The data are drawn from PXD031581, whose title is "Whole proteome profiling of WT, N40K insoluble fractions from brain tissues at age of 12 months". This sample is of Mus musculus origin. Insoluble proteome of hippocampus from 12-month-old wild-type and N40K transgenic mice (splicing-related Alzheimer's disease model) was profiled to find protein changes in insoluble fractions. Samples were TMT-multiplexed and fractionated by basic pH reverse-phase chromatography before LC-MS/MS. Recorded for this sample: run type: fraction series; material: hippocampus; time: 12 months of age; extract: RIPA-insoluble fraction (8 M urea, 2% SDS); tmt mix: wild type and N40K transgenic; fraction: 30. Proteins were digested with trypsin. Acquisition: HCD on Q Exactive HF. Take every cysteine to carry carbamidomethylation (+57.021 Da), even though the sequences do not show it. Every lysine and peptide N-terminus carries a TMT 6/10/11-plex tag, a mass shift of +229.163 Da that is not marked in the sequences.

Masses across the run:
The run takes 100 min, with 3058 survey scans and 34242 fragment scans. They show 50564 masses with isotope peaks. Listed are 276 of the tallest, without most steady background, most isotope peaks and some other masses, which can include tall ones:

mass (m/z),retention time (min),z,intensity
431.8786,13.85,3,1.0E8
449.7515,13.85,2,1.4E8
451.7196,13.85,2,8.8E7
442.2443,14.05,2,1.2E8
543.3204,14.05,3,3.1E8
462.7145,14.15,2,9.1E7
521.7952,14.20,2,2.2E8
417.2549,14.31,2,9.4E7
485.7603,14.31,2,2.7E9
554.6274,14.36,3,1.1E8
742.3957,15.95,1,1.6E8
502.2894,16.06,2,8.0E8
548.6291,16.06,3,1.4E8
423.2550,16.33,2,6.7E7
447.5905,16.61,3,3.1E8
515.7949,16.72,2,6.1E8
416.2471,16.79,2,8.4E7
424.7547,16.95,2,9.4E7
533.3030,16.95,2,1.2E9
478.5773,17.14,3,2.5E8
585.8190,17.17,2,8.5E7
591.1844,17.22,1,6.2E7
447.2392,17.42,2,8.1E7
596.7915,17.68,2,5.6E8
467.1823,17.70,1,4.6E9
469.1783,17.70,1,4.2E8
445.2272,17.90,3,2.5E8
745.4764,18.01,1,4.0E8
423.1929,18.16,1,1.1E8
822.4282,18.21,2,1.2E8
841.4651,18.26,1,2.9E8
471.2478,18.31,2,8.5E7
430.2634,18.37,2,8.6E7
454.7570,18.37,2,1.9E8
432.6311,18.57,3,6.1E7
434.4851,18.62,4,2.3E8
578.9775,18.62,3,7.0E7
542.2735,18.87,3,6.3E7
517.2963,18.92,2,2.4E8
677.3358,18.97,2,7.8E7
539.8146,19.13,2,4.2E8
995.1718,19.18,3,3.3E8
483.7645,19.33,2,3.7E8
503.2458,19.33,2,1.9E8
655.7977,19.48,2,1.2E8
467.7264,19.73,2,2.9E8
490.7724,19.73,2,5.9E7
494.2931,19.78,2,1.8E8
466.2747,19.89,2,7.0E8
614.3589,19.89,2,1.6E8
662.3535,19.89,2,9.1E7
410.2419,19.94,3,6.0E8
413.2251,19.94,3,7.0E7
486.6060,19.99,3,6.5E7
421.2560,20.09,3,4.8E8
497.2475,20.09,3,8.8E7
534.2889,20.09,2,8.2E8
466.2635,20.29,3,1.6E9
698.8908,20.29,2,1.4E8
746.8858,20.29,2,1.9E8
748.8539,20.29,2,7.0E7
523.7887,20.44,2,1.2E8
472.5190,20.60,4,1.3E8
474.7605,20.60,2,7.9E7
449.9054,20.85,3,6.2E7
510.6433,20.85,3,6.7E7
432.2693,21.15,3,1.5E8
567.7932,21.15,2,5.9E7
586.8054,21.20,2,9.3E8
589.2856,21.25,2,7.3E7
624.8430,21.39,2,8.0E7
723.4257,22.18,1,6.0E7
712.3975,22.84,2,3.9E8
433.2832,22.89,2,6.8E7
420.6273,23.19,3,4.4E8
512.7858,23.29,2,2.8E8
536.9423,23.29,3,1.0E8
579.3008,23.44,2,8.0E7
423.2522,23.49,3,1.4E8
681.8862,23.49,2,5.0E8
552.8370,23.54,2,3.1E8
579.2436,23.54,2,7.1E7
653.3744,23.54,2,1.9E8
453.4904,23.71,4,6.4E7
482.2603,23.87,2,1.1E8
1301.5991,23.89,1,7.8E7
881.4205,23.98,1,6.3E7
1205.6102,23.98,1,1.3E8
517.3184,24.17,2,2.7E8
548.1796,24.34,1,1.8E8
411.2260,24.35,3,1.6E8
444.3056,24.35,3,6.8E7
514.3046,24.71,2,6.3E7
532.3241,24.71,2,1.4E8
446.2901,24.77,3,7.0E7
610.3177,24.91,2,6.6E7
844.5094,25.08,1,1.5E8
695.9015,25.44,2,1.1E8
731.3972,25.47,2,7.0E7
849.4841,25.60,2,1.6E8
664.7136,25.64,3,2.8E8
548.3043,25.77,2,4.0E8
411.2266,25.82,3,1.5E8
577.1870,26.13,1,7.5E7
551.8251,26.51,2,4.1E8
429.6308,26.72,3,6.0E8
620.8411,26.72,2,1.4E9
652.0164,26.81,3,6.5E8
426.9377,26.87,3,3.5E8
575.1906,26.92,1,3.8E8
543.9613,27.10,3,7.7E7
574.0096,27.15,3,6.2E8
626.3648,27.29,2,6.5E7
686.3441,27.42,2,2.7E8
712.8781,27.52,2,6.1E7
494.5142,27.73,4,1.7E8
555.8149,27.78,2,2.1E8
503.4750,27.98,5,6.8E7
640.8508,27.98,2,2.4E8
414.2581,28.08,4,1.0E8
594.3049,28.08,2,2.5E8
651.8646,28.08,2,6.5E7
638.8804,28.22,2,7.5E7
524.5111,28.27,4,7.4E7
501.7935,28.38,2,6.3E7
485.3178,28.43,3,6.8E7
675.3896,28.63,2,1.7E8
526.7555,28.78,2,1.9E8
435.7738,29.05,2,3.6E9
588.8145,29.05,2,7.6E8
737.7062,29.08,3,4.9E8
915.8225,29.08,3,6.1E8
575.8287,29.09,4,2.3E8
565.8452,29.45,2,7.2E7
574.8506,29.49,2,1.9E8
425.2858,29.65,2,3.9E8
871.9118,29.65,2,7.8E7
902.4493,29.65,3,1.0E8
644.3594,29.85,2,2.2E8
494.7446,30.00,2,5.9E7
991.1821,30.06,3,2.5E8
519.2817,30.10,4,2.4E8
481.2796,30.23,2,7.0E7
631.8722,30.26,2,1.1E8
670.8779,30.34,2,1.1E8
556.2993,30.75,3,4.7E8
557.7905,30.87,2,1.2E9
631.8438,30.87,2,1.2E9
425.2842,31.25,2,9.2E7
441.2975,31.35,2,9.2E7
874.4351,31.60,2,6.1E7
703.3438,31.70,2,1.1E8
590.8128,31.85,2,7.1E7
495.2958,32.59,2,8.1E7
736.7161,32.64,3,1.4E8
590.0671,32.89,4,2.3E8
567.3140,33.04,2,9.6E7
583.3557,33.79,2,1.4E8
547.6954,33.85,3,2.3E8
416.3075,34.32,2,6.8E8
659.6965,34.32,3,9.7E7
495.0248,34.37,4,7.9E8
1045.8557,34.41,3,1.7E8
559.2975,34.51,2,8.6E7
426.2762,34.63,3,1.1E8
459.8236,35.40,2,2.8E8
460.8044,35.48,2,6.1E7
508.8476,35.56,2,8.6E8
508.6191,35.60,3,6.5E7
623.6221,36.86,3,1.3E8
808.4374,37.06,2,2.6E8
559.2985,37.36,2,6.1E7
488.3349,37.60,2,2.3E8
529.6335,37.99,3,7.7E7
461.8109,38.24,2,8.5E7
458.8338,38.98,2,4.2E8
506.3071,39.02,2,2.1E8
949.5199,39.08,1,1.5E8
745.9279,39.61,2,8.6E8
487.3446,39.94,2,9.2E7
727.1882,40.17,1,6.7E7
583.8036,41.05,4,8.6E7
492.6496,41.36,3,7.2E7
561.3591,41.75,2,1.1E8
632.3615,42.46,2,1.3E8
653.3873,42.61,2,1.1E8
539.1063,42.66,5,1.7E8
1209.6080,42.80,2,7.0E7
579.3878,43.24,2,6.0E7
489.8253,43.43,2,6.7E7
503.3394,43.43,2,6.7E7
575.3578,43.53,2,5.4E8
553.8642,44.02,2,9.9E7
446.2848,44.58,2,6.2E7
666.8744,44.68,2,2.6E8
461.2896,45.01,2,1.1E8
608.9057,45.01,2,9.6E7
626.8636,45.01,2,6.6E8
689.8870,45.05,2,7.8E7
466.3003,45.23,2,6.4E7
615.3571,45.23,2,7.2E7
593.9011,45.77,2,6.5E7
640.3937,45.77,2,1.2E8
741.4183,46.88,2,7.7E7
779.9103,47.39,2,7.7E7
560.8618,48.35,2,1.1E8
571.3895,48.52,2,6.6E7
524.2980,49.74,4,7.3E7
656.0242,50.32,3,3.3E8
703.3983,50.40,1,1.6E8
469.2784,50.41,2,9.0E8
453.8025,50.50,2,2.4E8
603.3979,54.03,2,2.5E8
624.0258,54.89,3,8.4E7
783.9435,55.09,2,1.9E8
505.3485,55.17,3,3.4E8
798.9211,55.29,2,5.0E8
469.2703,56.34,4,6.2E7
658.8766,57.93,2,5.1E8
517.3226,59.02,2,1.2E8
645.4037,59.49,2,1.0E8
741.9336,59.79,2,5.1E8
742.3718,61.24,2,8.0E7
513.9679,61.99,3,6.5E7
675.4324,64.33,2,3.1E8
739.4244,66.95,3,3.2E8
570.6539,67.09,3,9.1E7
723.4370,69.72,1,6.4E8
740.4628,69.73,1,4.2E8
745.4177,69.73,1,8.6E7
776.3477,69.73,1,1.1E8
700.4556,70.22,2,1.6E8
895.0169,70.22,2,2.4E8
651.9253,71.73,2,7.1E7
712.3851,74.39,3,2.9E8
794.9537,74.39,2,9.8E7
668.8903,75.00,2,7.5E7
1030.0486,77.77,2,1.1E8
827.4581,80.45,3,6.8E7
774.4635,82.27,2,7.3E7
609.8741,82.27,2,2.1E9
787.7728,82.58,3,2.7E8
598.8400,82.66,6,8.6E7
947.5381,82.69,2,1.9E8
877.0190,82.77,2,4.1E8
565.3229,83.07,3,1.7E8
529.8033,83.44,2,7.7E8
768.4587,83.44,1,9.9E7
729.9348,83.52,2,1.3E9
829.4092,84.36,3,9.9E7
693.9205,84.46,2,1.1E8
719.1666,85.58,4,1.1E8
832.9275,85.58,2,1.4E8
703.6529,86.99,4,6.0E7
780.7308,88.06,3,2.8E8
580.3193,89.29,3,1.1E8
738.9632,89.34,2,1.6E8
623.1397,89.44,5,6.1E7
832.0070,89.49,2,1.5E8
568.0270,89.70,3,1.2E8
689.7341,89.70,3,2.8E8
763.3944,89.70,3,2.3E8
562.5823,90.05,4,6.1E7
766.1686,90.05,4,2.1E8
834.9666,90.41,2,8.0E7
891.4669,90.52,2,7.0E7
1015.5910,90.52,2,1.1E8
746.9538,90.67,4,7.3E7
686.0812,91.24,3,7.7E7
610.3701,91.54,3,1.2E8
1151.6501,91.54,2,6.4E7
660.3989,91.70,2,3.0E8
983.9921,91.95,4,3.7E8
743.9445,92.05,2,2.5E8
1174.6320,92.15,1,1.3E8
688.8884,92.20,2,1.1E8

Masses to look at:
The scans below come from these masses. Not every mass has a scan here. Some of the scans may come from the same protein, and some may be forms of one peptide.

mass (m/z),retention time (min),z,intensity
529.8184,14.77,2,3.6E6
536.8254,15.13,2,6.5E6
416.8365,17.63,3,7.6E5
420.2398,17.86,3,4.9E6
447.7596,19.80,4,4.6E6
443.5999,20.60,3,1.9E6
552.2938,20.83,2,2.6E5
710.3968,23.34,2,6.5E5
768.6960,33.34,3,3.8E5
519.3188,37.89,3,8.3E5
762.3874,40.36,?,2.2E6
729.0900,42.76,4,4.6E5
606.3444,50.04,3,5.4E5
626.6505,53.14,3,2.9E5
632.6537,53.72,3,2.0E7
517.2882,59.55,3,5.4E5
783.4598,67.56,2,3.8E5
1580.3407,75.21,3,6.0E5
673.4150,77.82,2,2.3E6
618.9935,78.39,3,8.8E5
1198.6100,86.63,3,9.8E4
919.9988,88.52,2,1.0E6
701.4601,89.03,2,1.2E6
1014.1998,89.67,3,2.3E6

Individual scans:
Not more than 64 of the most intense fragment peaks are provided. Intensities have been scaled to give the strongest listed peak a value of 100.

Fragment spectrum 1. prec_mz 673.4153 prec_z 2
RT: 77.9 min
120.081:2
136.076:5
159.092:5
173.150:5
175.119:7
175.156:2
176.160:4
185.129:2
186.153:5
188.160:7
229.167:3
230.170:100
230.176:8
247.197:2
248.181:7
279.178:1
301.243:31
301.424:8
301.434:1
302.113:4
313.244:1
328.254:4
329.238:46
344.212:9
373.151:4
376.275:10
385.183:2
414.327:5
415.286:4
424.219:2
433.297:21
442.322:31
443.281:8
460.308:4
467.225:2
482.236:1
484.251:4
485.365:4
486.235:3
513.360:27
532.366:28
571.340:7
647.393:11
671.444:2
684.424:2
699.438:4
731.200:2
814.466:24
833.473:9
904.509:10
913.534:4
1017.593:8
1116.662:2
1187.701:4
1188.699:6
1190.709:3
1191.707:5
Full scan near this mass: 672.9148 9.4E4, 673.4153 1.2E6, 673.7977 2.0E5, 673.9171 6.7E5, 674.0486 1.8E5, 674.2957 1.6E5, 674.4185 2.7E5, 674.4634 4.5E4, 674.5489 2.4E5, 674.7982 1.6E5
Peptide: VLAWDVGK - secure
From: AP-3 complex subunit mu-1 (Ap3m1, Q9JKC8)
Peaks accounted for: 230.170 [intact tag], 329.238 [b1], 442.322 [b2], 301.243 [a1], 532.366 [y3], 513.360 [b3], 814.466 [b5], 433.297 [y2], 647.393 [y4], 376.275 [y1], 904.509 [y6], 833.473 [y5], 1017.593 [y7], 159.092 [immonium W], 414.327 [a2], 415.286 [y2-H2O], 302.113 [int(WD)], 373.151 [int(AWD)], 699.438 [b4], 485.365 [a3], 913.534 [b6], 486.235 [int(LAWD)], 671.444 [a4], 185.129 [int(LA)]

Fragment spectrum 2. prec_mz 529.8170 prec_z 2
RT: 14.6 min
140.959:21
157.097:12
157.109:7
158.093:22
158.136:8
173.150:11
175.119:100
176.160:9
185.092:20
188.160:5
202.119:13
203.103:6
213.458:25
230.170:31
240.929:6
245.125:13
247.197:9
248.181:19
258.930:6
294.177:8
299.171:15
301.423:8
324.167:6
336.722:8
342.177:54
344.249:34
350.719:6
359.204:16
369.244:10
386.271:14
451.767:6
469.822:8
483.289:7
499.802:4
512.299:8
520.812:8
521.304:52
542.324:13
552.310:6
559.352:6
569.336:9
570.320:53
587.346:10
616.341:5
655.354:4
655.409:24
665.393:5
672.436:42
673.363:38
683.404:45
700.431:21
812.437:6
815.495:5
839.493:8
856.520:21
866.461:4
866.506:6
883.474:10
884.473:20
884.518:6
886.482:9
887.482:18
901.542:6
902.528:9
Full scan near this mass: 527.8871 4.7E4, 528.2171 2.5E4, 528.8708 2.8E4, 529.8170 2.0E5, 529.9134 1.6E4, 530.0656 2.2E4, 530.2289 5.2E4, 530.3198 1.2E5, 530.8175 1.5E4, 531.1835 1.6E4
Peptide: RGGSLPSR - secure
From: Basement membrane-specific heparan sulfate proteoglycan core protein (Hspg2, E9PZ16)
Peaks accounted for: 175.119 [y1], 342.177 [y3-NH3], 570.320 [b4-NH3], 521.304 [precursor-NH3(2+)], 683.404 [b5-NH3], 672.436 [a5], 673.363 [y7], 230.170 [intact tag], 158.093 [y1-NH3], 856.520 [a7], 700.431 [b5], 185.092 [int(PS)], 359.204 [y3], 386.271 [b1], 245.125 [y2-NH3], 157.097 [int(PS-CO)], 587.346 [b4], 569.336 [b4-H2O], 520.812 [precursor-H2O(2+)], 294.177 [b4(2+)], 483.289 [b3-NH3], 157.109 [y1-H2O], 884.518 [b7], 559.352 [a4], 866.506 [b7-H2O], 350.719 [b5(2+)], 616.341 [y6], 655.354 [y7-H2O]

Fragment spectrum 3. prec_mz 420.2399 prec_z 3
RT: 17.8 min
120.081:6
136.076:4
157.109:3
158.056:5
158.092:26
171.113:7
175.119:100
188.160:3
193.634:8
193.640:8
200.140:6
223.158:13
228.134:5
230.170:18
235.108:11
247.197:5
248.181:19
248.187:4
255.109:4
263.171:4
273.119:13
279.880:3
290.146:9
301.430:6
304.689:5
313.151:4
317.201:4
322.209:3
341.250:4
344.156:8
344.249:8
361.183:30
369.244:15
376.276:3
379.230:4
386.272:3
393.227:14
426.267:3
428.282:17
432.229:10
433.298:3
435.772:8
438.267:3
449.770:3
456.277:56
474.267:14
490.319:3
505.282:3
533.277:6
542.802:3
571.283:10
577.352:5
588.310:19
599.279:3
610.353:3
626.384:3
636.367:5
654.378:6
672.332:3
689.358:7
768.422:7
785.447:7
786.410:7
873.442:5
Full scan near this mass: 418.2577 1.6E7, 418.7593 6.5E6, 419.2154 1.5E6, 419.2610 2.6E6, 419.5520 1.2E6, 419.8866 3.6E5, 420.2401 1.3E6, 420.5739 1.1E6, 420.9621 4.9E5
Peptide: RSPTNLAN[Deamidated]R - secure
From: Basement membrane-specific heparan sulfate proteoglycan core protein (Hspg2, E9PZ16)
Peaks accounted for: 175.119 [y1], 456.277 [b2-NH3], 361.183 [y3], 158.092 [y1-NH3], 588.310 [y5], 230.170 [intact tag], 393.227 [b5(2+)], 474.267 [y4], 273.119 [y2-NH3], 571.283 [y5-NH3], 290.146 [y2], 193.640 [b1(2+)], 344.156 [y3-NH3], 689.358 [y6], 786.410 [y7], 768.422 [b5-NH3], 785.447 [b5], 654.378 [b4-NH3], 200.140 [int(NL-CO)], 873.442 [y8], 228.134 [int(NL)], 313.151 [int(PTN)], 449.770 [b6(2+)], 157.109 [y1-H2O], 386.272 [b1], 672.332 [y6-NH3], 542.802 [b8(2+)]

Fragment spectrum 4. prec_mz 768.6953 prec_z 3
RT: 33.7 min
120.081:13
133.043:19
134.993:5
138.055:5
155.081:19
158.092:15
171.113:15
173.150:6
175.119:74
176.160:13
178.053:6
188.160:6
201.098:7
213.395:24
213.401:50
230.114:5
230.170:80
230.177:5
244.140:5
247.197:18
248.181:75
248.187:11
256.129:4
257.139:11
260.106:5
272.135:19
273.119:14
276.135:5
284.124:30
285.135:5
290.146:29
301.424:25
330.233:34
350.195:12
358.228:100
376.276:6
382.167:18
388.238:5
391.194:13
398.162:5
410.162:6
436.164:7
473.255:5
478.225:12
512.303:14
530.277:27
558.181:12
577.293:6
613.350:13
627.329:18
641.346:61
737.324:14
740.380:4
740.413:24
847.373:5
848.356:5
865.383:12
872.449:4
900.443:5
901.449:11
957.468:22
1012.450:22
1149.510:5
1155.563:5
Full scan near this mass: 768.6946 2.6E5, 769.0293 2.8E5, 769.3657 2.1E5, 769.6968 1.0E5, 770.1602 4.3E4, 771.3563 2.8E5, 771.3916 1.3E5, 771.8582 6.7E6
Peptide: QPGEVCGPTHFQCVSTN[Deamidated]R - secure
From: Basement membrane-specific heparan sulfate proteoglycan core protein (Hspg2, E9PZ16)
Peaks accounted for: 358.228 [b1], 230.170 [intact tag], 175.119 [y1], 641.346 [b4], 330.233 [a1], 284.124 [int(PGE)], 290.146 [y2], 740.413 [b5], 1012.450 [y8], 957.468 [b7], 133.043 [immonium C(cam)], 155.081 [int(PG)], 272.135 [y2-H2O], 158.092 [y1-NH3], 512.303 [b3], 273.119 [y2-NH3], 737.324 [y6], 120.081 [immonium F], 391.194 [y3], 613.350 [a4], 478.225 [y4], 865.383 [y7], 257.139 [int(HF-CO)], 436.164 [int(FQC)], 577.293 [y5], 847.373 [y7-H2O], 276.135 [int(FQ)], 1149.510 [y9], 1155.563 [b9], 285.135 [int(HF)], 848.356 [y7-NH3], 900.443 [b6], 260.106 [int(VC)], 872.449 [a6], 256.129 [int(GPT)]

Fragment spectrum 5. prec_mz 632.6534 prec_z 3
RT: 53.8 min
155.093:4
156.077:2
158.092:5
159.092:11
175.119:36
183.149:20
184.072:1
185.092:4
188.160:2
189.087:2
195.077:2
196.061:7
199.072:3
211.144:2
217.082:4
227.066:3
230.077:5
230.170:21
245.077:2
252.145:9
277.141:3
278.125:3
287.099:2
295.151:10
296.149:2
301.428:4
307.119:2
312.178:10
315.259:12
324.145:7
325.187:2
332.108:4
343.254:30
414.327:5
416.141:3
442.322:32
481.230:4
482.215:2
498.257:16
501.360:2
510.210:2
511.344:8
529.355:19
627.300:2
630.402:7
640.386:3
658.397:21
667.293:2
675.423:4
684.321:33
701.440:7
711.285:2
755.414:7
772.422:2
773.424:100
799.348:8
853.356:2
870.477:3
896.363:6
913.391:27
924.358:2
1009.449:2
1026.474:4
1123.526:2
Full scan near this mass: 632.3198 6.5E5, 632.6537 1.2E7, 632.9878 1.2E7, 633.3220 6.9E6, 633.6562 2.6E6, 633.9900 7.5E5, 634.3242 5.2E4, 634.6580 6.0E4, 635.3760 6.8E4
Peptide: LVSEDPINDGEWHR - secure
From: Basement membrane-specific heparan sulfate proteoglycan core protein (Hspg2, E9PZ16)
Peaks accounted for: 773.424 [b5], 175.119 [y1], 684.321 [y5], 442.322 [b2], 343.254 [b1], 913.391 [y7], 230.170 [intact tag], 658.397 [b4], 183.149 [int(PI-CO)], 529.355 [b3], 498.257 [y3], 315.259 [a1], 159.092 [immonium W], 295.151 [y2-NH3], 312.178 [y2], 511.344 [b3-H2O], 799.348 [y6], 630.402 [a4], 324.145 [int(WH)], 755.414 [b5-H2O], 896.363 [y7-NH3], 414.327 [a2], 158.092 [y1-NH3], 230.077 [int(ND)], 332.108 [int(SED)], 1026.474 [y8], 481.230 [y3-NH3], 217.082 [int(SE)], 199.072 [int(SE-H2O)], 416.141 [int(NDGE)], 640.386 [b4-H2O], 870.477 [b6], 227.066 [int(ED-H2O)], 296.149 [int(WH-CO)], 667.293 [y5-NH3], 501.360 [a3], 1009.449 [y8-NH3], 245.077 [int(ED)], 627.300 [y4], 510.210 [int(GEWH)], 189.087 [int(SE-CO)], 211.144 [int(PI)], 325.187 [int(PIN)], 287.099 [int(NDG)], 1123.526 [y9]

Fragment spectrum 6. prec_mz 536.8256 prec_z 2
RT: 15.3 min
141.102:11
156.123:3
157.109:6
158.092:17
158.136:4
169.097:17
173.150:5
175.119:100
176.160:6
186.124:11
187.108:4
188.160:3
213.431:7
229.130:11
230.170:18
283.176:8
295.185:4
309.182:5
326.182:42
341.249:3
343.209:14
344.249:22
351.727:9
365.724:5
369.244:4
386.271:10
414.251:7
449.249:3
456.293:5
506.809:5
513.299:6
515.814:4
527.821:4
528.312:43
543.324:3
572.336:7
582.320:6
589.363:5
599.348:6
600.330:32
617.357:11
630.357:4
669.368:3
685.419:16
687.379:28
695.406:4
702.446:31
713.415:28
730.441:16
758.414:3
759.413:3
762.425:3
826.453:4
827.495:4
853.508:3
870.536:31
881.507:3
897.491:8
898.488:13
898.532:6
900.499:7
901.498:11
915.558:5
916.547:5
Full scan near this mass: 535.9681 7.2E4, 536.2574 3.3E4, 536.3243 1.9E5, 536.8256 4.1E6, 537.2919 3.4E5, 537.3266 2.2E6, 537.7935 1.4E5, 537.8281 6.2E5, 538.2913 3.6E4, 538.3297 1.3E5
Peptide: RGSSLPAR - secure
From: Basement membrane-specific heparan sulfate proteoglycan core protein (Hspg2, E9PZ16)
Peaks accounted for: 175.119 [y1], 528.312 [precursor-NH3(2+)], 326.182 [y3-NH3], 600.330 [b4-NH3], 702.446 [a5], 870.536 [a7], 713.415 [b5-NH3], 687.379 [y7], 230.170 [intact tag], 158.092 [y1-NH3], 169.097 [int(PA)], 730.441 [b5], 343.209 [y3], 141.102 [int(PA-CO)], 229.130 [y2-NH3], 617.357 [b4], 386.271 [b1], 414.251 [b6(2+)], 898.532 [b7], 513.299 [b3-NH3], 157.109 [y1-H2O], 599.348 [b4-H2O], 589.363 [a4], 365.724 [b5(2+)], 456.293 [y4], 309.182 [b4(2+)], 630.357 [y6], 527.821 [precursor-H2O(2+)], 827.495 [b6], 881.507 [b7-NH3], 543.324 [y5], 669.368 [y7-H2O]

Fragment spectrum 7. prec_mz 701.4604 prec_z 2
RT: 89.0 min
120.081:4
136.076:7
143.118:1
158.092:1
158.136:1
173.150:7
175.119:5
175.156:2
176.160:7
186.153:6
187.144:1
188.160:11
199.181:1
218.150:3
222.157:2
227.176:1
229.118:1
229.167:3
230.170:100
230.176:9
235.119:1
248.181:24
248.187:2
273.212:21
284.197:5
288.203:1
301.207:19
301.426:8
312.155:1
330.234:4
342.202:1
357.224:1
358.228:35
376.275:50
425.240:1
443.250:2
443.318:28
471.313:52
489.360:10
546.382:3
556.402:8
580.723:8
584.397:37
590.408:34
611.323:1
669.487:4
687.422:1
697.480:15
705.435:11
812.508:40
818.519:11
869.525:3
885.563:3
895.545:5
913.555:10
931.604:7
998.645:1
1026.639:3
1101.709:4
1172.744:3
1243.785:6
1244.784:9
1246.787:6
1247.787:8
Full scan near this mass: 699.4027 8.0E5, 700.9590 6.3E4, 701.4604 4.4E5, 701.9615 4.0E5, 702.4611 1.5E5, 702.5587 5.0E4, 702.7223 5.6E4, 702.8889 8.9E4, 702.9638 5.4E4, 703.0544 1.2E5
Peptide: AGLLLDTIK - secure
From: Protein unc-79 homolog (Unc79, Q0KK59)
Peaks accounted for: 230.170 [intact tag], 471.313 [b3], 376.275 [y1], 812.508 [b6], 584.397 [b4], 358.228 [b2], 590.408 [y3], 443.318 [a3], 273.212 [a1], 301.207 [b1], 697.480 [b5], 818.519 [y5], 705.435 [y4], 489.360 [y2], 913.555 [b7], 556.402 [a4], 931.604 [y6], 284.197 [int(GLL)], 895.545 [b7-H2O], 330.234 [a2], 1101.709 [y8], 669.487 [a5], 885.563 [a7], 1026.639 [b8], 443.250 [int(LLDT)], 199.181 [int(LL-CO)], 229.118 [int(LD)], 998.645 [a8], 342.202 [int(LLD)], 687.422 [y4-H2O], 227.176 [int(LL)]

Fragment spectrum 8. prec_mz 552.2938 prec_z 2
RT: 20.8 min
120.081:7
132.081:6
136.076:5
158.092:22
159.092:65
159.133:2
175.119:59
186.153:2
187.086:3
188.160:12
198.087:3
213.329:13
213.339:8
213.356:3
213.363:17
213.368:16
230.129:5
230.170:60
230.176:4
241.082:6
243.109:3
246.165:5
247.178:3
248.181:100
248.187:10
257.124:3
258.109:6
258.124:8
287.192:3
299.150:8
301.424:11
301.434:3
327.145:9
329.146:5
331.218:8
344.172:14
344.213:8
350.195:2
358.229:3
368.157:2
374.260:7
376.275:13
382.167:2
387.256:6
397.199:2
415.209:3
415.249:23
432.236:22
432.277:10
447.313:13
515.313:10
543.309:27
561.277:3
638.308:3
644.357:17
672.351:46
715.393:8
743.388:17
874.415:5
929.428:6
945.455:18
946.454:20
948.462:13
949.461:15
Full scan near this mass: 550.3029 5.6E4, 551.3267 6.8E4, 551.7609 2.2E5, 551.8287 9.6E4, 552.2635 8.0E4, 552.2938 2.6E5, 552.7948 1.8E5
Peptide: GGAQEAWR - secure
From: NACHT domain- and WD repeat-containing protein 1 (Nwd1, A6H603)
Peaks accounted for: 159.092 [immonium W], 230.170 [intact tag], 175.119 [y1], 672.351 [b5], 543.309 [b4], 415.249 [b3], 158.092 [y1-NH3], 432.236 [y3], 743.388 [b6], 644.357 [a5], 344.172 [y2-NH3], 515.313 [a4], 344.213 [b2], 715.393 [a6], 387.256 [a3], 329.146 [int(AQE)], 561.277 [y4], 257.124 [int(GAQ)], 415.209 [y3-NH3], 287.192 [b1]

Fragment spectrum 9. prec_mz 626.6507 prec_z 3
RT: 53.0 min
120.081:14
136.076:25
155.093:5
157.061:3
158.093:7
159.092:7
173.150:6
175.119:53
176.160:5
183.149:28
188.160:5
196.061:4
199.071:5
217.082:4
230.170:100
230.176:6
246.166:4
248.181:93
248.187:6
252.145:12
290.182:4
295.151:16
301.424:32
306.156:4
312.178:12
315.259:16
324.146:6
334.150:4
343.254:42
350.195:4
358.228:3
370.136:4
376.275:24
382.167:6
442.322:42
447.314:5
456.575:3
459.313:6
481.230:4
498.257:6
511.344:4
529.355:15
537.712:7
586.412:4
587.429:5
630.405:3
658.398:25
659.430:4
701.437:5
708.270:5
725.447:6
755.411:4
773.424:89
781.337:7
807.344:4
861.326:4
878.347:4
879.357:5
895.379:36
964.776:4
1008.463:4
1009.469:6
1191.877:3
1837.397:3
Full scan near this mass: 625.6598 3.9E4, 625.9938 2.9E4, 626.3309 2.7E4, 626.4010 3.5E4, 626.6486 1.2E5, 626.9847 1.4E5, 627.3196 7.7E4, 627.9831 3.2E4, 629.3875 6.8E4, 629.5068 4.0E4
Compared with scan 5, this peptide measures about 18.01 Da lighter. The peaks in common include scan 5's b1, b2, b3, b4, b5, y1, y2 and y3. Moved by the same mass: scan 5's y6 to 781.337, y7 to 895.379, y8 to 1008.463.
Peptide: LVSEDPIND[Dehydrated]GEWHR - favoured; or LVSEDPINDGE[Dehydrated]WHR - outside chance
From: Basement membrane-specific heparan sulfate proteoglycan core protein (Hspg2, E9PZ16)
Peaks accounted for under the best match: 230.170 [intact tag], 773.424 [b5], 175.119 [y1], 442.322 [b2], 343.254 [b1], 895.379 [y7], 658.398 [b4], 295.151 [y2-NH3], 315.259 [a1], 529.355 [b3], 312.178 [y2], 781.337 [y6], 159.092 [immonium W], 158.093 [y1-NH3], 498.257 [y3], 382.167 [y6-H2O(2+)], 324.146 [int(WH)], 199.071 [int(SE-H2O)], 1008.463 [y8], 878.347 [y7-NH3], 511.344 [b3-H2O], 481.230 [y3-NH3], 755.411 [b5-H2O], 217.082 [int(SE)], 334.150 [y5-NH3(2+)], 630.405 [a4]

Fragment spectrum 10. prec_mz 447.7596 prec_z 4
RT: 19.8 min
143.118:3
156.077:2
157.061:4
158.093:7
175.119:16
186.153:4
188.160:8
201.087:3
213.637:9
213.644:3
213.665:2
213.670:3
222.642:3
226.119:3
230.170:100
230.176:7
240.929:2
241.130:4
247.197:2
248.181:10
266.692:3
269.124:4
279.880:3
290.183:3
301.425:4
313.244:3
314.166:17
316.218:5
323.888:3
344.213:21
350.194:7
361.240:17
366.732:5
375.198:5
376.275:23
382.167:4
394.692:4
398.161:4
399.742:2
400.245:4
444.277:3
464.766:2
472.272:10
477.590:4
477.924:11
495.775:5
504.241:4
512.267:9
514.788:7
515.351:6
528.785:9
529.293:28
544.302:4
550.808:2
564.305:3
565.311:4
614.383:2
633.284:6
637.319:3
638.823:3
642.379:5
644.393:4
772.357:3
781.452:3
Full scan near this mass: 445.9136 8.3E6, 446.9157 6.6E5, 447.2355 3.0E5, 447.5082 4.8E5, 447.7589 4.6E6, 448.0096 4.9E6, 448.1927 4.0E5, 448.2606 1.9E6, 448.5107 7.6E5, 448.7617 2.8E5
Peptide: NQGLREEAERK - secure
From: Huntingtin-interacting protein 1-related protein (Hip1r, Q9JKY5)
Peaks accounted for: 230.170 [intact tag], 529.293 [b3], 376.275 [y1], 344.213 [b1], 472.272 [b2], 528.785 [b7(2+)], 512.267 [b3-NH3], 515.351 [y2-NH3], 316.218 [a1], 366.732 [y4(2+)], 642.379 [b4], 495.775 [y6(2+)], 565.311 [y7-NH3(2+)], 644.393 [y3-NH3], 444.277 [a2], 266.692 [y2(2+)], 781.452 [b5-NH3], 564.305 [b8(2+)], 399.742 [b5(2+)], 614.383 [a4]

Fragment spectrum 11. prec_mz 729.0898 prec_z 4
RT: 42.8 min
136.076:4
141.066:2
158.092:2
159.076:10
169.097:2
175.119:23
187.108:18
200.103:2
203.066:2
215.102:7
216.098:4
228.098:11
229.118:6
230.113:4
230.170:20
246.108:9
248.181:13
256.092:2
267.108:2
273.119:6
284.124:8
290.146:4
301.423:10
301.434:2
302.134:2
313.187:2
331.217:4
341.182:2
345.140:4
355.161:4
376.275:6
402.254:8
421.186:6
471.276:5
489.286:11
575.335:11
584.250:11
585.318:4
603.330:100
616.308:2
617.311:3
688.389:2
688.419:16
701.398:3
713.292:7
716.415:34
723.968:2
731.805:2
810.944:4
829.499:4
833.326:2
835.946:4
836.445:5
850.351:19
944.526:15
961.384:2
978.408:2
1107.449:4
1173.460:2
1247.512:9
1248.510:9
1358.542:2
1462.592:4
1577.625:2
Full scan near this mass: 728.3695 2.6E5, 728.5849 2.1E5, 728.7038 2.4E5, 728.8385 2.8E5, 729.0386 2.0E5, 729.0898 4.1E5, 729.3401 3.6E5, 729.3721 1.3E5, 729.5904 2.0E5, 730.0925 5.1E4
Peptide: TASNIIDVSAADSQGM[Oxidation]EQHEYMDR - secure
From: Ragulator complex protein LAMTOR1 (Lamtor1, Q9CQ22)
Peaks accounted for: 603.330 [b4], 716.415 [b5], 175.119 [y1], 230.170 [intact tag], 850.351 [y6], 187.108 [int(VS)], 688.419 [a5], 944.526 [b7], 584.250 [y4], 489.286 [b3], 575.335 [a4], 159.076 [int(AS)], 1248.510 [y10-CH4SO iso1], 1247.512 [y10-CH4SO], 402.254 [b2], 284.124 [y6(3+)], 713.292 [y5], 215.102 [int(DV)], 229.118 [int(ID)], 273.119 [y2-NH3], 421.186 [y3], 471.276 [b3-H2O], 585.318 [b4-H2O], 345.140 [int(SAAD)], 136.076 [immonium Y], 1462.592 [y12-CH4SO], 331.217 [b1], 290.146 [y2], 1107.449 [y8], 230.113 [int(SAA)], 829.499 [b6], 216.098 [int(SQ)], 302.134 [int(DVS)], 141.066 [int(AS-H2O)], 158.092 [y1-NH3], 267.108 [int(HE)], 203.066 [int(DS)], 1577.625 [y13-CH4SO], 833.326 [y6-NH3], 978.408 [y7], 169.097 [int(VS-H2O)], 961.384 [y7-NH3]

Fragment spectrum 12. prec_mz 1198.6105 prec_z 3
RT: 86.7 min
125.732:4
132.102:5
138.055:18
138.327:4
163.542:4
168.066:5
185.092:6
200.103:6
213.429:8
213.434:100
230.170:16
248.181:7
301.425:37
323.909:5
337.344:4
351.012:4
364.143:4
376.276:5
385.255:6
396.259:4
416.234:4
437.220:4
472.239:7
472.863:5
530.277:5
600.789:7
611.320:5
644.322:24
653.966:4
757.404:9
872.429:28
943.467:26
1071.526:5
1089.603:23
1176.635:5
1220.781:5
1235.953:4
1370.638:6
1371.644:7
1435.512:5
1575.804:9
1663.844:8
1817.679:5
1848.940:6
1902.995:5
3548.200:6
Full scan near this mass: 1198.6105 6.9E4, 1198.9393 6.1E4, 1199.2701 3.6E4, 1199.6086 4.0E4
Peptide: AN[Deamidated]NNIDAQETSIMISVSPSTNSP[Oxidation]PAPASPAPIR - outside chance; or AN[Deamidated]NNIDAQETSIMISVSPSTNSPP[Oxidation]APASPAPIR - outside chance; or AN[Deamidated]NNIDAQETSIMISVSPSTNSPPAP[Oxidation]ASPAPIR - outside chance; or AN[Deamidated]NNIDAQETSIMISVSPSTNSPPAPASP[Oxidation]APIR - outside chance
From: Basement membrane-specific heparan sulfate proteoglycan core protein (Hspg2, E9PZ16)
Peaks accounted for under the best match: 872.429 [b6], 943.467 [b7], 644.322 [b4], 1089.603 [y11], 230.170 [intact tag], 1575.804 [y16], 757.404 [b5], 1371.644 [b11-H2O iso1], 1370.638 [b11-H2O], 1848.940 [y19], 385.255 [y3], 1071.526 [b8], 1176.635 [y12], 530.277 [b3], 416.234 [b2]

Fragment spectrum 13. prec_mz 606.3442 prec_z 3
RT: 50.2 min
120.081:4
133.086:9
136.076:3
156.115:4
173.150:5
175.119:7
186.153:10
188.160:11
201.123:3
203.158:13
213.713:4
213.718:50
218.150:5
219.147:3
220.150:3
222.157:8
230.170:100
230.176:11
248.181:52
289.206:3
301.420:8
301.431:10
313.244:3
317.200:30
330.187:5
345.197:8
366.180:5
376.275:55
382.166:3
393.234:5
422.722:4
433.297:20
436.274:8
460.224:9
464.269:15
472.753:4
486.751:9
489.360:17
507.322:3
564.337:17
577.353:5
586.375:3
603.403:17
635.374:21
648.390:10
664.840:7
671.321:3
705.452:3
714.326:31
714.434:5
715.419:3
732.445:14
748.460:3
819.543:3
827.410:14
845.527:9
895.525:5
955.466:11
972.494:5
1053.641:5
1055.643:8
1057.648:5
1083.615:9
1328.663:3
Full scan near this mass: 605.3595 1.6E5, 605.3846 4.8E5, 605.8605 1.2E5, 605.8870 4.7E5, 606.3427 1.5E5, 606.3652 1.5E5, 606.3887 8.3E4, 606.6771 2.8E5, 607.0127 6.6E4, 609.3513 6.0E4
Peptide: DDRDLQIENLK - secure
From: Huntingtin-interacting protein 1-related protein (Hip1r, Q9JKY5)
Peaks accounted for: 230.170 [intact tag], 376.275 [y1], 714.326 [b4-NH3], 317.200 [a1], 603.403 [y3], 489.360 [y2], 827.410 [b5-NH3], 732.445 [y4], 955.466 [b6-NH3], 845.527 [y5], 486.751 [b6(2+)], 460.224 [b2], 345.197 [b1], 664.840 [b9(2+)], 972.494 [b6], 366.180 [b4(2+)], 714.434 [y4-H2O], 422.722 [b5(2+)], 1328.663 [b9], 586.375 [y3-NH3], 715.419 [y4-NH3]

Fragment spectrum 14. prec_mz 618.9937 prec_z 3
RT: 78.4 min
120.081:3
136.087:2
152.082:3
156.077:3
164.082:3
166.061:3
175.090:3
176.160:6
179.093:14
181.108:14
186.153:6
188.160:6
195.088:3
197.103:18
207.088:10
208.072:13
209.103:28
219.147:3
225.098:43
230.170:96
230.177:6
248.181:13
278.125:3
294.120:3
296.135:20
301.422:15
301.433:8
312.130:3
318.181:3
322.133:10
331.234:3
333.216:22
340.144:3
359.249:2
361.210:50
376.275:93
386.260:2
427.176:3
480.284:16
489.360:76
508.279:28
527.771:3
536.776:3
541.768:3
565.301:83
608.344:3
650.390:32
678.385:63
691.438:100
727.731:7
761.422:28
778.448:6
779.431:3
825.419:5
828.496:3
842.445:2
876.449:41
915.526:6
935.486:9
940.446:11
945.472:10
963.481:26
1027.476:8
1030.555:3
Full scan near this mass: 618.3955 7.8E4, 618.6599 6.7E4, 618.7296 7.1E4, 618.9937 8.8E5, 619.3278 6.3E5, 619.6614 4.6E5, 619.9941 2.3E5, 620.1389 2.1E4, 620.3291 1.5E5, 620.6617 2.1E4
Peptide: MFGLM[Oxidation]N[Deamidated]SHAMLK - secure
From: Basement membrane-specific heparan sulfate proteoglycan core protein (Hspg2, E9PZ16)
Peaks accounted for: 691.438 [y4], 230.170 [intact tag], 376.275 [y1], 565.301 [b3], 489.360 [y2], 678.385 [b4], 361.210 [b1], 225.098 [int(SH)], 876.449 [b6-CH4SO], 650.390 [a4], 508.279 [b2], 209.103 [int(HA)], 761.422 [b5-CH4SO], 963.481 [b7-CH4SO], 333.216 [a1], 296.135 [int(SHA)], 197.103 [int(SH-CO)], 480.284 [a2], 181.108 [int(HA-CO)], 940.446 [b6], 207.088 [int(SH-H2O)], 1027.476 [b7], 915.526 [y6], 825.419 [b5], 1030.555 [y7], 120.081 [immonium F], 278.125 [int(SHA-H2O)], 340.144 [int(HAM)], 828.496 [y5], 427.176 [int(SHAM)], 318.181 [int(FGL)], 359.249 [y1-NH3]

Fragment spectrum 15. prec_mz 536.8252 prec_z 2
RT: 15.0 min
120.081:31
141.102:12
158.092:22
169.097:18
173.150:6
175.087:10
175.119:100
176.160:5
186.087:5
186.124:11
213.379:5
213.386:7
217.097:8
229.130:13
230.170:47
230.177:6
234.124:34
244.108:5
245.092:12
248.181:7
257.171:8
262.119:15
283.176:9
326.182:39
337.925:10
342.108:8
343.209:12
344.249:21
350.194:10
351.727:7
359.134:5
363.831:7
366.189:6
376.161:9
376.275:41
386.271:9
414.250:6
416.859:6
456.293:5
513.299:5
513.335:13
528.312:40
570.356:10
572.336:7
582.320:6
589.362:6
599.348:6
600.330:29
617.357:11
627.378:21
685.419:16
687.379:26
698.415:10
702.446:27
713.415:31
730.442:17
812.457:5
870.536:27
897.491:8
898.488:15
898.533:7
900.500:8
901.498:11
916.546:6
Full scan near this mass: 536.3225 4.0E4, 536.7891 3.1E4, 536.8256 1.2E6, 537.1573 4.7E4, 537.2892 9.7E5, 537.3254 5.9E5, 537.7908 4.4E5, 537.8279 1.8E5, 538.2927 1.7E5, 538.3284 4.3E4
Same precursor as scan 6 and at about the same time. Shared peaks include that scan's b4, b5, b6(2+), b7, y1, y3, y4 and y7.
Peptide: RGSSLPAR - secure
From: Basement membrane-specific heparan sulfate proteoglycan core protein (Hspg2, E9PZ16)
Peaks accounted for: 175.119 [y1], 230.170 [intact tag], 528.312 [precursor-NH3(2+)], 326.182 [y3-NH3], 713.415 [b5-NH3], 600.330 [b4-NH3], 702.446 [a5], 870.536 [a7], 687.379 [y7], 158.092 [y1-NH3], 730.442 [b5], 229.130 [y2-NH3], 343.209 [y3], 617.357 [b4], 386.271 [b1], 898.533 [b7], 589.362 [a4], 599.348 [b4-H2O], 414.250 [b6(2+)], 513.299 [b3-NH3], 456.293 [y4]

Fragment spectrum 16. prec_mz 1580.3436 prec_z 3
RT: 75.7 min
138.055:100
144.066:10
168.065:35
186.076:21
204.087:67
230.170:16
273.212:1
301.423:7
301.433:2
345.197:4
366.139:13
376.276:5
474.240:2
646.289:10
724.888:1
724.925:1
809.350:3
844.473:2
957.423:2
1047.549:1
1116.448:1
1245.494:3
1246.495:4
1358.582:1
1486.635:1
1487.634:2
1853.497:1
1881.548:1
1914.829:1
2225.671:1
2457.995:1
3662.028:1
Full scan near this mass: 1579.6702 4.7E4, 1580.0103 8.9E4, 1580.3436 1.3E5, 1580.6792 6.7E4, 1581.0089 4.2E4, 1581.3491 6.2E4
Peptide: not identified

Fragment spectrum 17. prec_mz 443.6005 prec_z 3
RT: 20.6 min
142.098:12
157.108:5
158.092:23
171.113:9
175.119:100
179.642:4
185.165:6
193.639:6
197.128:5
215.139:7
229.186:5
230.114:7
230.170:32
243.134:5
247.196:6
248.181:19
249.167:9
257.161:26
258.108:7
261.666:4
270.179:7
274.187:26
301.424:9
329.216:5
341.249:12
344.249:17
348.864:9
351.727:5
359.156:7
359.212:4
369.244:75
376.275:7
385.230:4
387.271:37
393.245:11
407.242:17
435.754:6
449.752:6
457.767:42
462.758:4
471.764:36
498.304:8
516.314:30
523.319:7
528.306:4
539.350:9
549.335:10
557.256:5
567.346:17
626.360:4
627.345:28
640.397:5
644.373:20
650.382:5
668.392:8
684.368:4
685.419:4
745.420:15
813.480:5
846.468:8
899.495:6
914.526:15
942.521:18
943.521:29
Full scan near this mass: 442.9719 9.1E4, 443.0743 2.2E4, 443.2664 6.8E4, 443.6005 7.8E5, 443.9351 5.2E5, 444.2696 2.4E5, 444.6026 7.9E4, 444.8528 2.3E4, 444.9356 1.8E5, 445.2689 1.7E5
Peptide: RPTTQEIVR - secure
From: Basement membrane-specific heparan sulfate proteoglycan core protein (Hspg2, E9PZ16)
Peaks accounted for: 175.119 [y1], 387.271 [y3], 471.764 [b6(2+)], 230.170 [intact tag], 516.314 [y4], 943.521 [y8], 627.345 [y5-NH3], 274.187 [y2], 257.161 [y2-NH3], 158.092 [y1-NH3], 644.373 [y5], 942.521 [b6], 407.242 [b5(2+)], 567.346 [b3-NH3], 745.420 [y6], 914.526 [a6], 846.468 [y7], 498.304 [y4-H2O], 668.392 [b4-NH3], 359.156 [int(TQE)], 215.139 [int(EI-CO)], 258.108 [int(QE)], 230.114 [int(TQ)], 193.639 [b1(2+)], 813.480 [b5], 557.256 [int(PTTQE)], 243.134 [int(EI)], 157.108 [y1-H2O], 685.419 [b4], 528.306 [b7(2+)], 462.758 [b6-H2O(2+)], 626.360 [y5-H2O]

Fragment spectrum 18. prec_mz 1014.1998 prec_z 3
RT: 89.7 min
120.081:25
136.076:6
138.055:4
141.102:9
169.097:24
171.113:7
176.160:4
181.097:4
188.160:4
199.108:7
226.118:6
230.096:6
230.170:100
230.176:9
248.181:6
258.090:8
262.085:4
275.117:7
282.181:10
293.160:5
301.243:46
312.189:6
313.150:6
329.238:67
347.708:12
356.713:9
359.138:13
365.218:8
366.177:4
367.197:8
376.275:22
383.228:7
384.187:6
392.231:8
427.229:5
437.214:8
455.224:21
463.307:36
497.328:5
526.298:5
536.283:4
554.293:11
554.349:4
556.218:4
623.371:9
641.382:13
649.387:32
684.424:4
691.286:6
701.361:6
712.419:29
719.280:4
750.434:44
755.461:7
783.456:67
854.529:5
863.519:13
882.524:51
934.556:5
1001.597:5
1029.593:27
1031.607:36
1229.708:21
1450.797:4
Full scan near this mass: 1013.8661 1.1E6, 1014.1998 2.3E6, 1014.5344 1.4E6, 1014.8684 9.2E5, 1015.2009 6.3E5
Peptide: VPAGSAAVFPCM[Oxidation]ASGYPTPAITWSK - secure
From: Basement membrane-specific heparan sulfate proteoglycan core protein (Hspg2, E9PZ16)
Peaks accounted for: 230.170 [intact tag], 783.456 [b7], 329.238 [b1], 882.524 [b8], 301.243 [a1], 750.434 [y4], 463.307 [y2], 1031.607 [y7], 649.387 [y3], 712.419 [b6], 1029.593 [b9], 120.081 [immonium F], 169.097 [int(PA)], 376.275 [y1], 455.224 [int(PAGSAA)], 1229.708 [y9], 641.382 [b5], 863.519 [y5], 282.181 [int(PAI)], 141.102 [int(PA-CO)], 623.371 [b5-H2O], 258.090 [int(PC)], 367.197 [int(PTPA)], 199.108 [int(PT)], 755.461 [a7], 171.113 [int(AV)], 383.228 [int(TPAI)], 384.187 [int(PAGSA)], 136.076 [immonium Y], 230.096 [int(PC-CO)], 226.118 [int(PAG)], 313.150 [int(PAGS)], 854.529 [a8], 934.556 [y6], 1001.597 [a9], 497.328 [b3], 554.349 [b4], 181.097 [int(PT-H2O)], 684.424 [a6]

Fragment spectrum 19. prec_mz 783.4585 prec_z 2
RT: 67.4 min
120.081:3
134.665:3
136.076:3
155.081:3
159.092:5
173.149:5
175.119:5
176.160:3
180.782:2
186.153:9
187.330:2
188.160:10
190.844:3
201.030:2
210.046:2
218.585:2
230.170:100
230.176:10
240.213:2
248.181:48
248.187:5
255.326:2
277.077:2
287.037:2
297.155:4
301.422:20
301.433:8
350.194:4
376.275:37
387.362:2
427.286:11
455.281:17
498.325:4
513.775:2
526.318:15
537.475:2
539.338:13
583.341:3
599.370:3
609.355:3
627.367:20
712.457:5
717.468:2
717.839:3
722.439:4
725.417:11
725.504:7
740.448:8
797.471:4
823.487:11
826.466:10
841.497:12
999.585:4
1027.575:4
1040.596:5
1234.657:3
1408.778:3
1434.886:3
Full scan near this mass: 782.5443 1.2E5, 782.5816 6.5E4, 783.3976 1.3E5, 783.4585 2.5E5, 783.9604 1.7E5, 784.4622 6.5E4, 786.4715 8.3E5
Peptide: PQATITWYK - secure
From: Basement membrane-specific heparan sulfate proteoglycan core protein (Hspg2, E9PZ16)
Peaks accounted for: 230.170 [intact tag], 376.275 [y1], 627.367 [b4], 455.281 [b2], 526.318 [b3], 539.338 [y2], 841.497 [b6], 725.417 [y3], 823.487 [b6-H2O], 427.286 [a2], 826.466 [y4], 740.448 [b5], 1040.596 [y6], 159.092 [immonium W], 712.457 [a5], 498.325 [a3], 999.585 [a7], 1027.575 [b7], 722.439 [b5-H2O], 599.370 [a4], 136.076 [immonium Y], 609.355 [b4-H2O]

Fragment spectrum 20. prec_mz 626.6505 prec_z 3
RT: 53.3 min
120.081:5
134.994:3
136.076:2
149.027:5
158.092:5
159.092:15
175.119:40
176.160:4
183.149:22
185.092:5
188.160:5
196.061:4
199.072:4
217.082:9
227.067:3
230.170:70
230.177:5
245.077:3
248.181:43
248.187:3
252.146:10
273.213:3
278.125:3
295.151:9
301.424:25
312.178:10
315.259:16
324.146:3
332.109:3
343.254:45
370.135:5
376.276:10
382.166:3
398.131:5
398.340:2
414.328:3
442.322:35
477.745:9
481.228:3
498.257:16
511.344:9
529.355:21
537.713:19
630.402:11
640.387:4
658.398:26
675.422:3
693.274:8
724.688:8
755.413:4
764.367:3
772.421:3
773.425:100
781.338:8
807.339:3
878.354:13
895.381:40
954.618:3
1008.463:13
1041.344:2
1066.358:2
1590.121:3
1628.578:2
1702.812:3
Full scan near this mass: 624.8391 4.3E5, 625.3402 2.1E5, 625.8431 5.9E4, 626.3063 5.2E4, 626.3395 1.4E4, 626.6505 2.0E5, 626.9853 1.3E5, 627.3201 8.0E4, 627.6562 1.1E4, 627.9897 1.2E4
Relative to scan 5, this peptide measures about 18.01 Da lighter. Recurring here: that scan's b1, b2, b3, b4, b5, y1, y2 and y3. Moved by the same mass: that scan's y6 to 781.338, y7 to 895.381, y8 to 1008.463.
Peptide: LVSEDPIND[Dehydrated]GEWHR - favoured; or LVSEDPINDGE[Dehydrated]WHR - outside chance
From: Basement membrane-specific heparan sulfate proteoglycan core protein (Hspg2, E9PZ16)
Peaks accounted for under the best match: 773.425 [b5], 230.170 [intact tag], 343.254 [b1], 175.119 [y1], 895.381 [y7], 442.322 [b2], 658.398 [b4], 529.355 [b3], 315.259 [a1], 498.257 [y3], 159.092 [immonium W], 878.354 [y7-NH3], 1008.463 [y8], 630.402 [a4], 312.178 [y2], 295.151 [y2-NH3], 511.344 [b3-H2O], 217.082 [int(SE)], 781.338 [y6], 158.092 [y1-NH3], 398.131 [int(ND[Dehydrated]GE)], 755.413 [b5-H2O], 199.072 [int(SE-H2O)], 640.387 [b4-H2O], 414.328 [a2], 227.067 [int(ED-H2O)], 382.166 [y6-H2O(2+)], 332.109 [int(SED)], 324.146 [int(WH)], 245.077 [int(ED)], 481.228 [y3-NH3]

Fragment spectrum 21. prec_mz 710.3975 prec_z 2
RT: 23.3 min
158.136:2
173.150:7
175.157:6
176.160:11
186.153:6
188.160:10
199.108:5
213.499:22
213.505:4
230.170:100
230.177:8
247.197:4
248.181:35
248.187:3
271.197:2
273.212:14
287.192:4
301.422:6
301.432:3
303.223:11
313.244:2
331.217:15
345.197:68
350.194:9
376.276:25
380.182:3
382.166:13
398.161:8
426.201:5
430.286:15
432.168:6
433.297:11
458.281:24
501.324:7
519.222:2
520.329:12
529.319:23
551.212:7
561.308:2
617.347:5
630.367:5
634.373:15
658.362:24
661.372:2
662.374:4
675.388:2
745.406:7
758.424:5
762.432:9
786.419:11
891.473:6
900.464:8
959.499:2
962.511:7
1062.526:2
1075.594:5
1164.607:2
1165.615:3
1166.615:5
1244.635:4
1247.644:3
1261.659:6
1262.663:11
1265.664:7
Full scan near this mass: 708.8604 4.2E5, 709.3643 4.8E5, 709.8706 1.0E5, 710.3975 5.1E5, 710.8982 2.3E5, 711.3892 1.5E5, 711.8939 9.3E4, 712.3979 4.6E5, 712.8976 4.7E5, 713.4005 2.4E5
Peptide: DLAEQNSGK - secure
From: VWFA and cache domain-containing protein 1 (Cachd1, Q6PDJ1)
Peaks accounted for: 230.170 [intact tag], 345.197 [b1], 376.276 [y1], 458.281 [b2], 658.362 [b4], 529.319 [b3], 634.373 [y4], 430.286 [a2], 520.329 [y3], 433.297 [y2], 786.419 [b5], 762.432 [y5], 900.464 [b6], 962.511 [y7], 745.406 [y5-NH3], 501.324 [a3], 891.473 [y6], 630.367 [a4], 1075.594 [y8], 758.424 [a5], 617.347 [y4-NH3]

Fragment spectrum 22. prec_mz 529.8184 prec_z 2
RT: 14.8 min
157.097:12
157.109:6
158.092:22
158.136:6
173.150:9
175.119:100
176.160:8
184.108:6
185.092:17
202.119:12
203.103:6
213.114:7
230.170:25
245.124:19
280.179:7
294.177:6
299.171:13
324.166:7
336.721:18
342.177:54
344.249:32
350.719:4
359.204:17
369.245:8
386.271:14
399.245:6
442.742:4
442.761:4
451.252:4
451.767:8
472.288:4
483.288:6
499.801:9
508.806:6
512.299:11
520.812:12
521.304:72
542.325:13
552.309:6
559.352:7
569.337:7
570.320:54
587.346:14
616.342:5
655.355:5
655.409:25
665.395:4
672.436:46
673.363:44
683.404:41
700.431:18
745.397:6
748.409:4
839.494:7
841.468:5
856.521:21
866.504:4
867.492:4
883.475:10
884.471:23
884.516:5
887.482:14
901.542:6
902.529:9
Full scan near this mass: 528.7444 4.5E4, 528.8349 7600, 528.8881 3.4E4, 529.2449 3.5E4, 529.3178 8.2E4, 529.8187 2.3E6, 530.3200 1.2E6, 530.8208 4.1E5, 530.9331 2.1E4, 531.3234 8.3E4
The same precursor as scan 2 and at about the same time. Recurring here: that scan's b4(2+), b5, b5(2+), b7, y1, y3, y6 and y7.
Peptide: RGGSLPSR - secure
From: Basement membrane-specific heparan sulfate proteoglycan core protein (Hspg2, E9PZ16)
Peaks accounted for: 175.119 [y1], 521.304 [precursor-NH3(2+)], 342.177 [y3-NH3], 570.320 [b4-NH3], 672.436 [a5], 673.363 [y7], 683.404 [b5-NH3], 230.170 [intact tag], 158.092 [y1-NH3], 856.521 [a7], 245.124 [y2-NH3], 700.431 [b5], 359.204 [y3], 185.092 [int(PS)], 587.346 [b4], 386.271 [b1], 157.097 [int(PS-CO)], 520.812 [precursor-H2O(2+)], 559.352 [a4], 569.337 [b4-H2O], 483.288 [b3-NH3], 294.177 [b4(2+)], 157.109 [y1-H2O], 399.245 [b6(2+)], 884.516 [b7], 655.355 [y7-H2O], 616.342 [y6], 472.288 [y4], 866.504 [b7-H2O], 350.719 [b5(2+)], 442.761 [b7(2+)], 867.492 [b7-NH3]

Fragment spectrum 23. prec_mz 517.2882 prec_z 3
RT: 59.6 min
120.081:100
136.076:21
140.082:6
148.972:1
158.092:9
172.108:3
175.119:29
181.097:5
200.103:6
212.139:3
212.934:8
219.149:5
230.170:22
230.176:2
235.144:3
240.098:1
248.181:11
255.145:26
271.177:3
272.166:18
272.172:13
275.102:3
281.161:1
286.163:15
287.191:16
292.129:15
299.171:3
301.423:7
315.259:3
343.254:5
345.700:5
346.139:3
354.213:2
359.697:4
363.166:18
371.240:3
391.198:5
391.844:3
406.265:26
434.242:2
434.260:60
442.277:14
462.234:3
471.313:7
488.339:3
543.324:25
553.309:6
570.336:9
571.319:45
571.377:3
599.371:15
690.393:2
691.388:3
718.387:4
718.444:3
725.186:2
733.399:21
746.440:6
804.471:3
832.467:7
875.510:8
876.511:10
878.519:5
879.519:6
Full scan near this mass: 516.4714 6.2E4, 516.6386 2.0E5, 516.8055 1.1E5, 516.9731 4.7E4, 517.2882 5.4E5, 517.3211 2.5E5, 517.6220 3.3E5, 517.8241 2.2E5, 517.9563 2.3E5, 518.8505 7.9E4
Peptide: GFHFVYQAVPR - secure
From: CUB and Sushi multiple domains 2 (Csmd2, V9GX34) (or a close relative)
Peaks accounted for: 120.081 [immonium F], 434.260 [b2], 571.319 [b3], 175.119 [y1], 255.145 [y2-NH3], 406.265 [a2], 543.324 [a3], 230.170 [intact tag], 733.399 [y6], 136.076 [immonium Y], 363.166 [int(YQA)], 287.191 [b1], 292.129 [int(YQ)], 286.163 [b3(2+)], 442.277 [y4], 272.172 [y2], 570.336 [y5], 158.092 [y1-NH3], 832.467 [y7], 553.309 [b3-H2O], 200.103 [int(QA)], 391.198 [int(VYQ)], 359.697 [b4(2+)], 718.387 [b4], 371.240 [y3], 462.234 [int(VYQA)], 299.171 [int(QAV)], 172.108 [int(QA-CO)], 690.393 [a4], 354.213 [y3-NH3]

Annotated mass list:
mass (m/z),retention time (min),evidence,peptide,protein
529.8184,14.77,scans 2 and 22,RGGSLPSR,Hspg2
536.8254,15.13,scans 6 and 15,RGSSLPAR,Hspg2
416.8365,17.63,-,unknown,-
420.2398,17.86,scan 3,RSPTNLAN[Deamidated]R,Hspg2
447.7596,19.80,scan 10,NQGLREEAERK,Hip1r
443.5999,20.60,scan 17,RPTTQEIVR,Hspg2
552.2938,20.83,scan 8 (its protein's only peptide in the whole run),GGAQEAWR,Nwd1 (rests on one peptide)
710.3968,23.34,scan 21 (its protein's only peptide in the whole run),DLAEQNSGK,Cachd1 (rests on one peptide)
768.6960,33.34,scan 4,QPGEVCGPTHFQCVSTN[Deamidated]R,Hspg2
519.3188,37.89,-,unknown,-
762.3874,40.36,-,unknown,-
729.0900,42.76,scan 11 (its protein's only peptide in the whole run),TASNIIDVSAADSQGM[Oxidation]EQHEYMDR,Lamtor1 (rests on one peptide)
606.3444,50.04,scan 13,DDRDLQIENLK,Hip1r
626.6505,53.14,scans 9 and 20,LVSEDPIND[Dehydrated]GEWHR (site uncertain),Hspg2
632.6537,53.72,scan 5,LVSEDPINDGEWHR,Hspg2
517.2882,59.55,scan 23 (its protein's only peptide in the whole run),GFHFVYQAVPR,Csmd2 (or a close relative) (rests on one peptide)
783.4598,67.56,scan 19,PQATITWYK,Hspg2
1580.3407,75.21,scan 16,unknown,-
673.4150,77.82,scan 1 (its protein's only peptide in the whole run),VLAWDVGK,Ap3m1 (rests on one peptide)
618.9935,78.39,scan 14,MFGLM[Oxidation]N[Deamidated]SHAMLK,Hspg2
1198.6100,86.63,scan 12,AN[Deamidated]NNIDAQETSIMISVSPSTNSP[Oxidation]PAPASPAPIR (site uncertain),Hspg2
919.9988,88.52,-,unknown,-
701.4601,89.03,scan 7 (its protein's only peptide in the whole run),AGLLLDTIK,Unc79 (rests on one peptide)
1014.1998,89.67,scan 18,VPAGSAAVFPCM[Oxidation]ASGYPTPAITWSK,Hspg2

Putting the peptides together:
- Scans 2, 3, 4, 5, 6, 9, 12, 14, 15, 17, 18, 19, 20 and 22: 10 peptides of Basement membrane-specific heparan sulfate proteoglycan core protein (Hspg2, E9PZ16). These scans cover residues 363-380, 870-878, 2568-2575, 2655-2663, 2696-2728, 2958-2965, 3156-3167, 3582-3606, 3704-3712 and 4274-4287 of its 4383 residues.
- Scans 10 and 13: 2 peptides of Huntingtin-interacting protein 1-related protein (Hip1r, Q9JKY5). These scans cover residues 350-360 and 429-439 of its 1068 residues.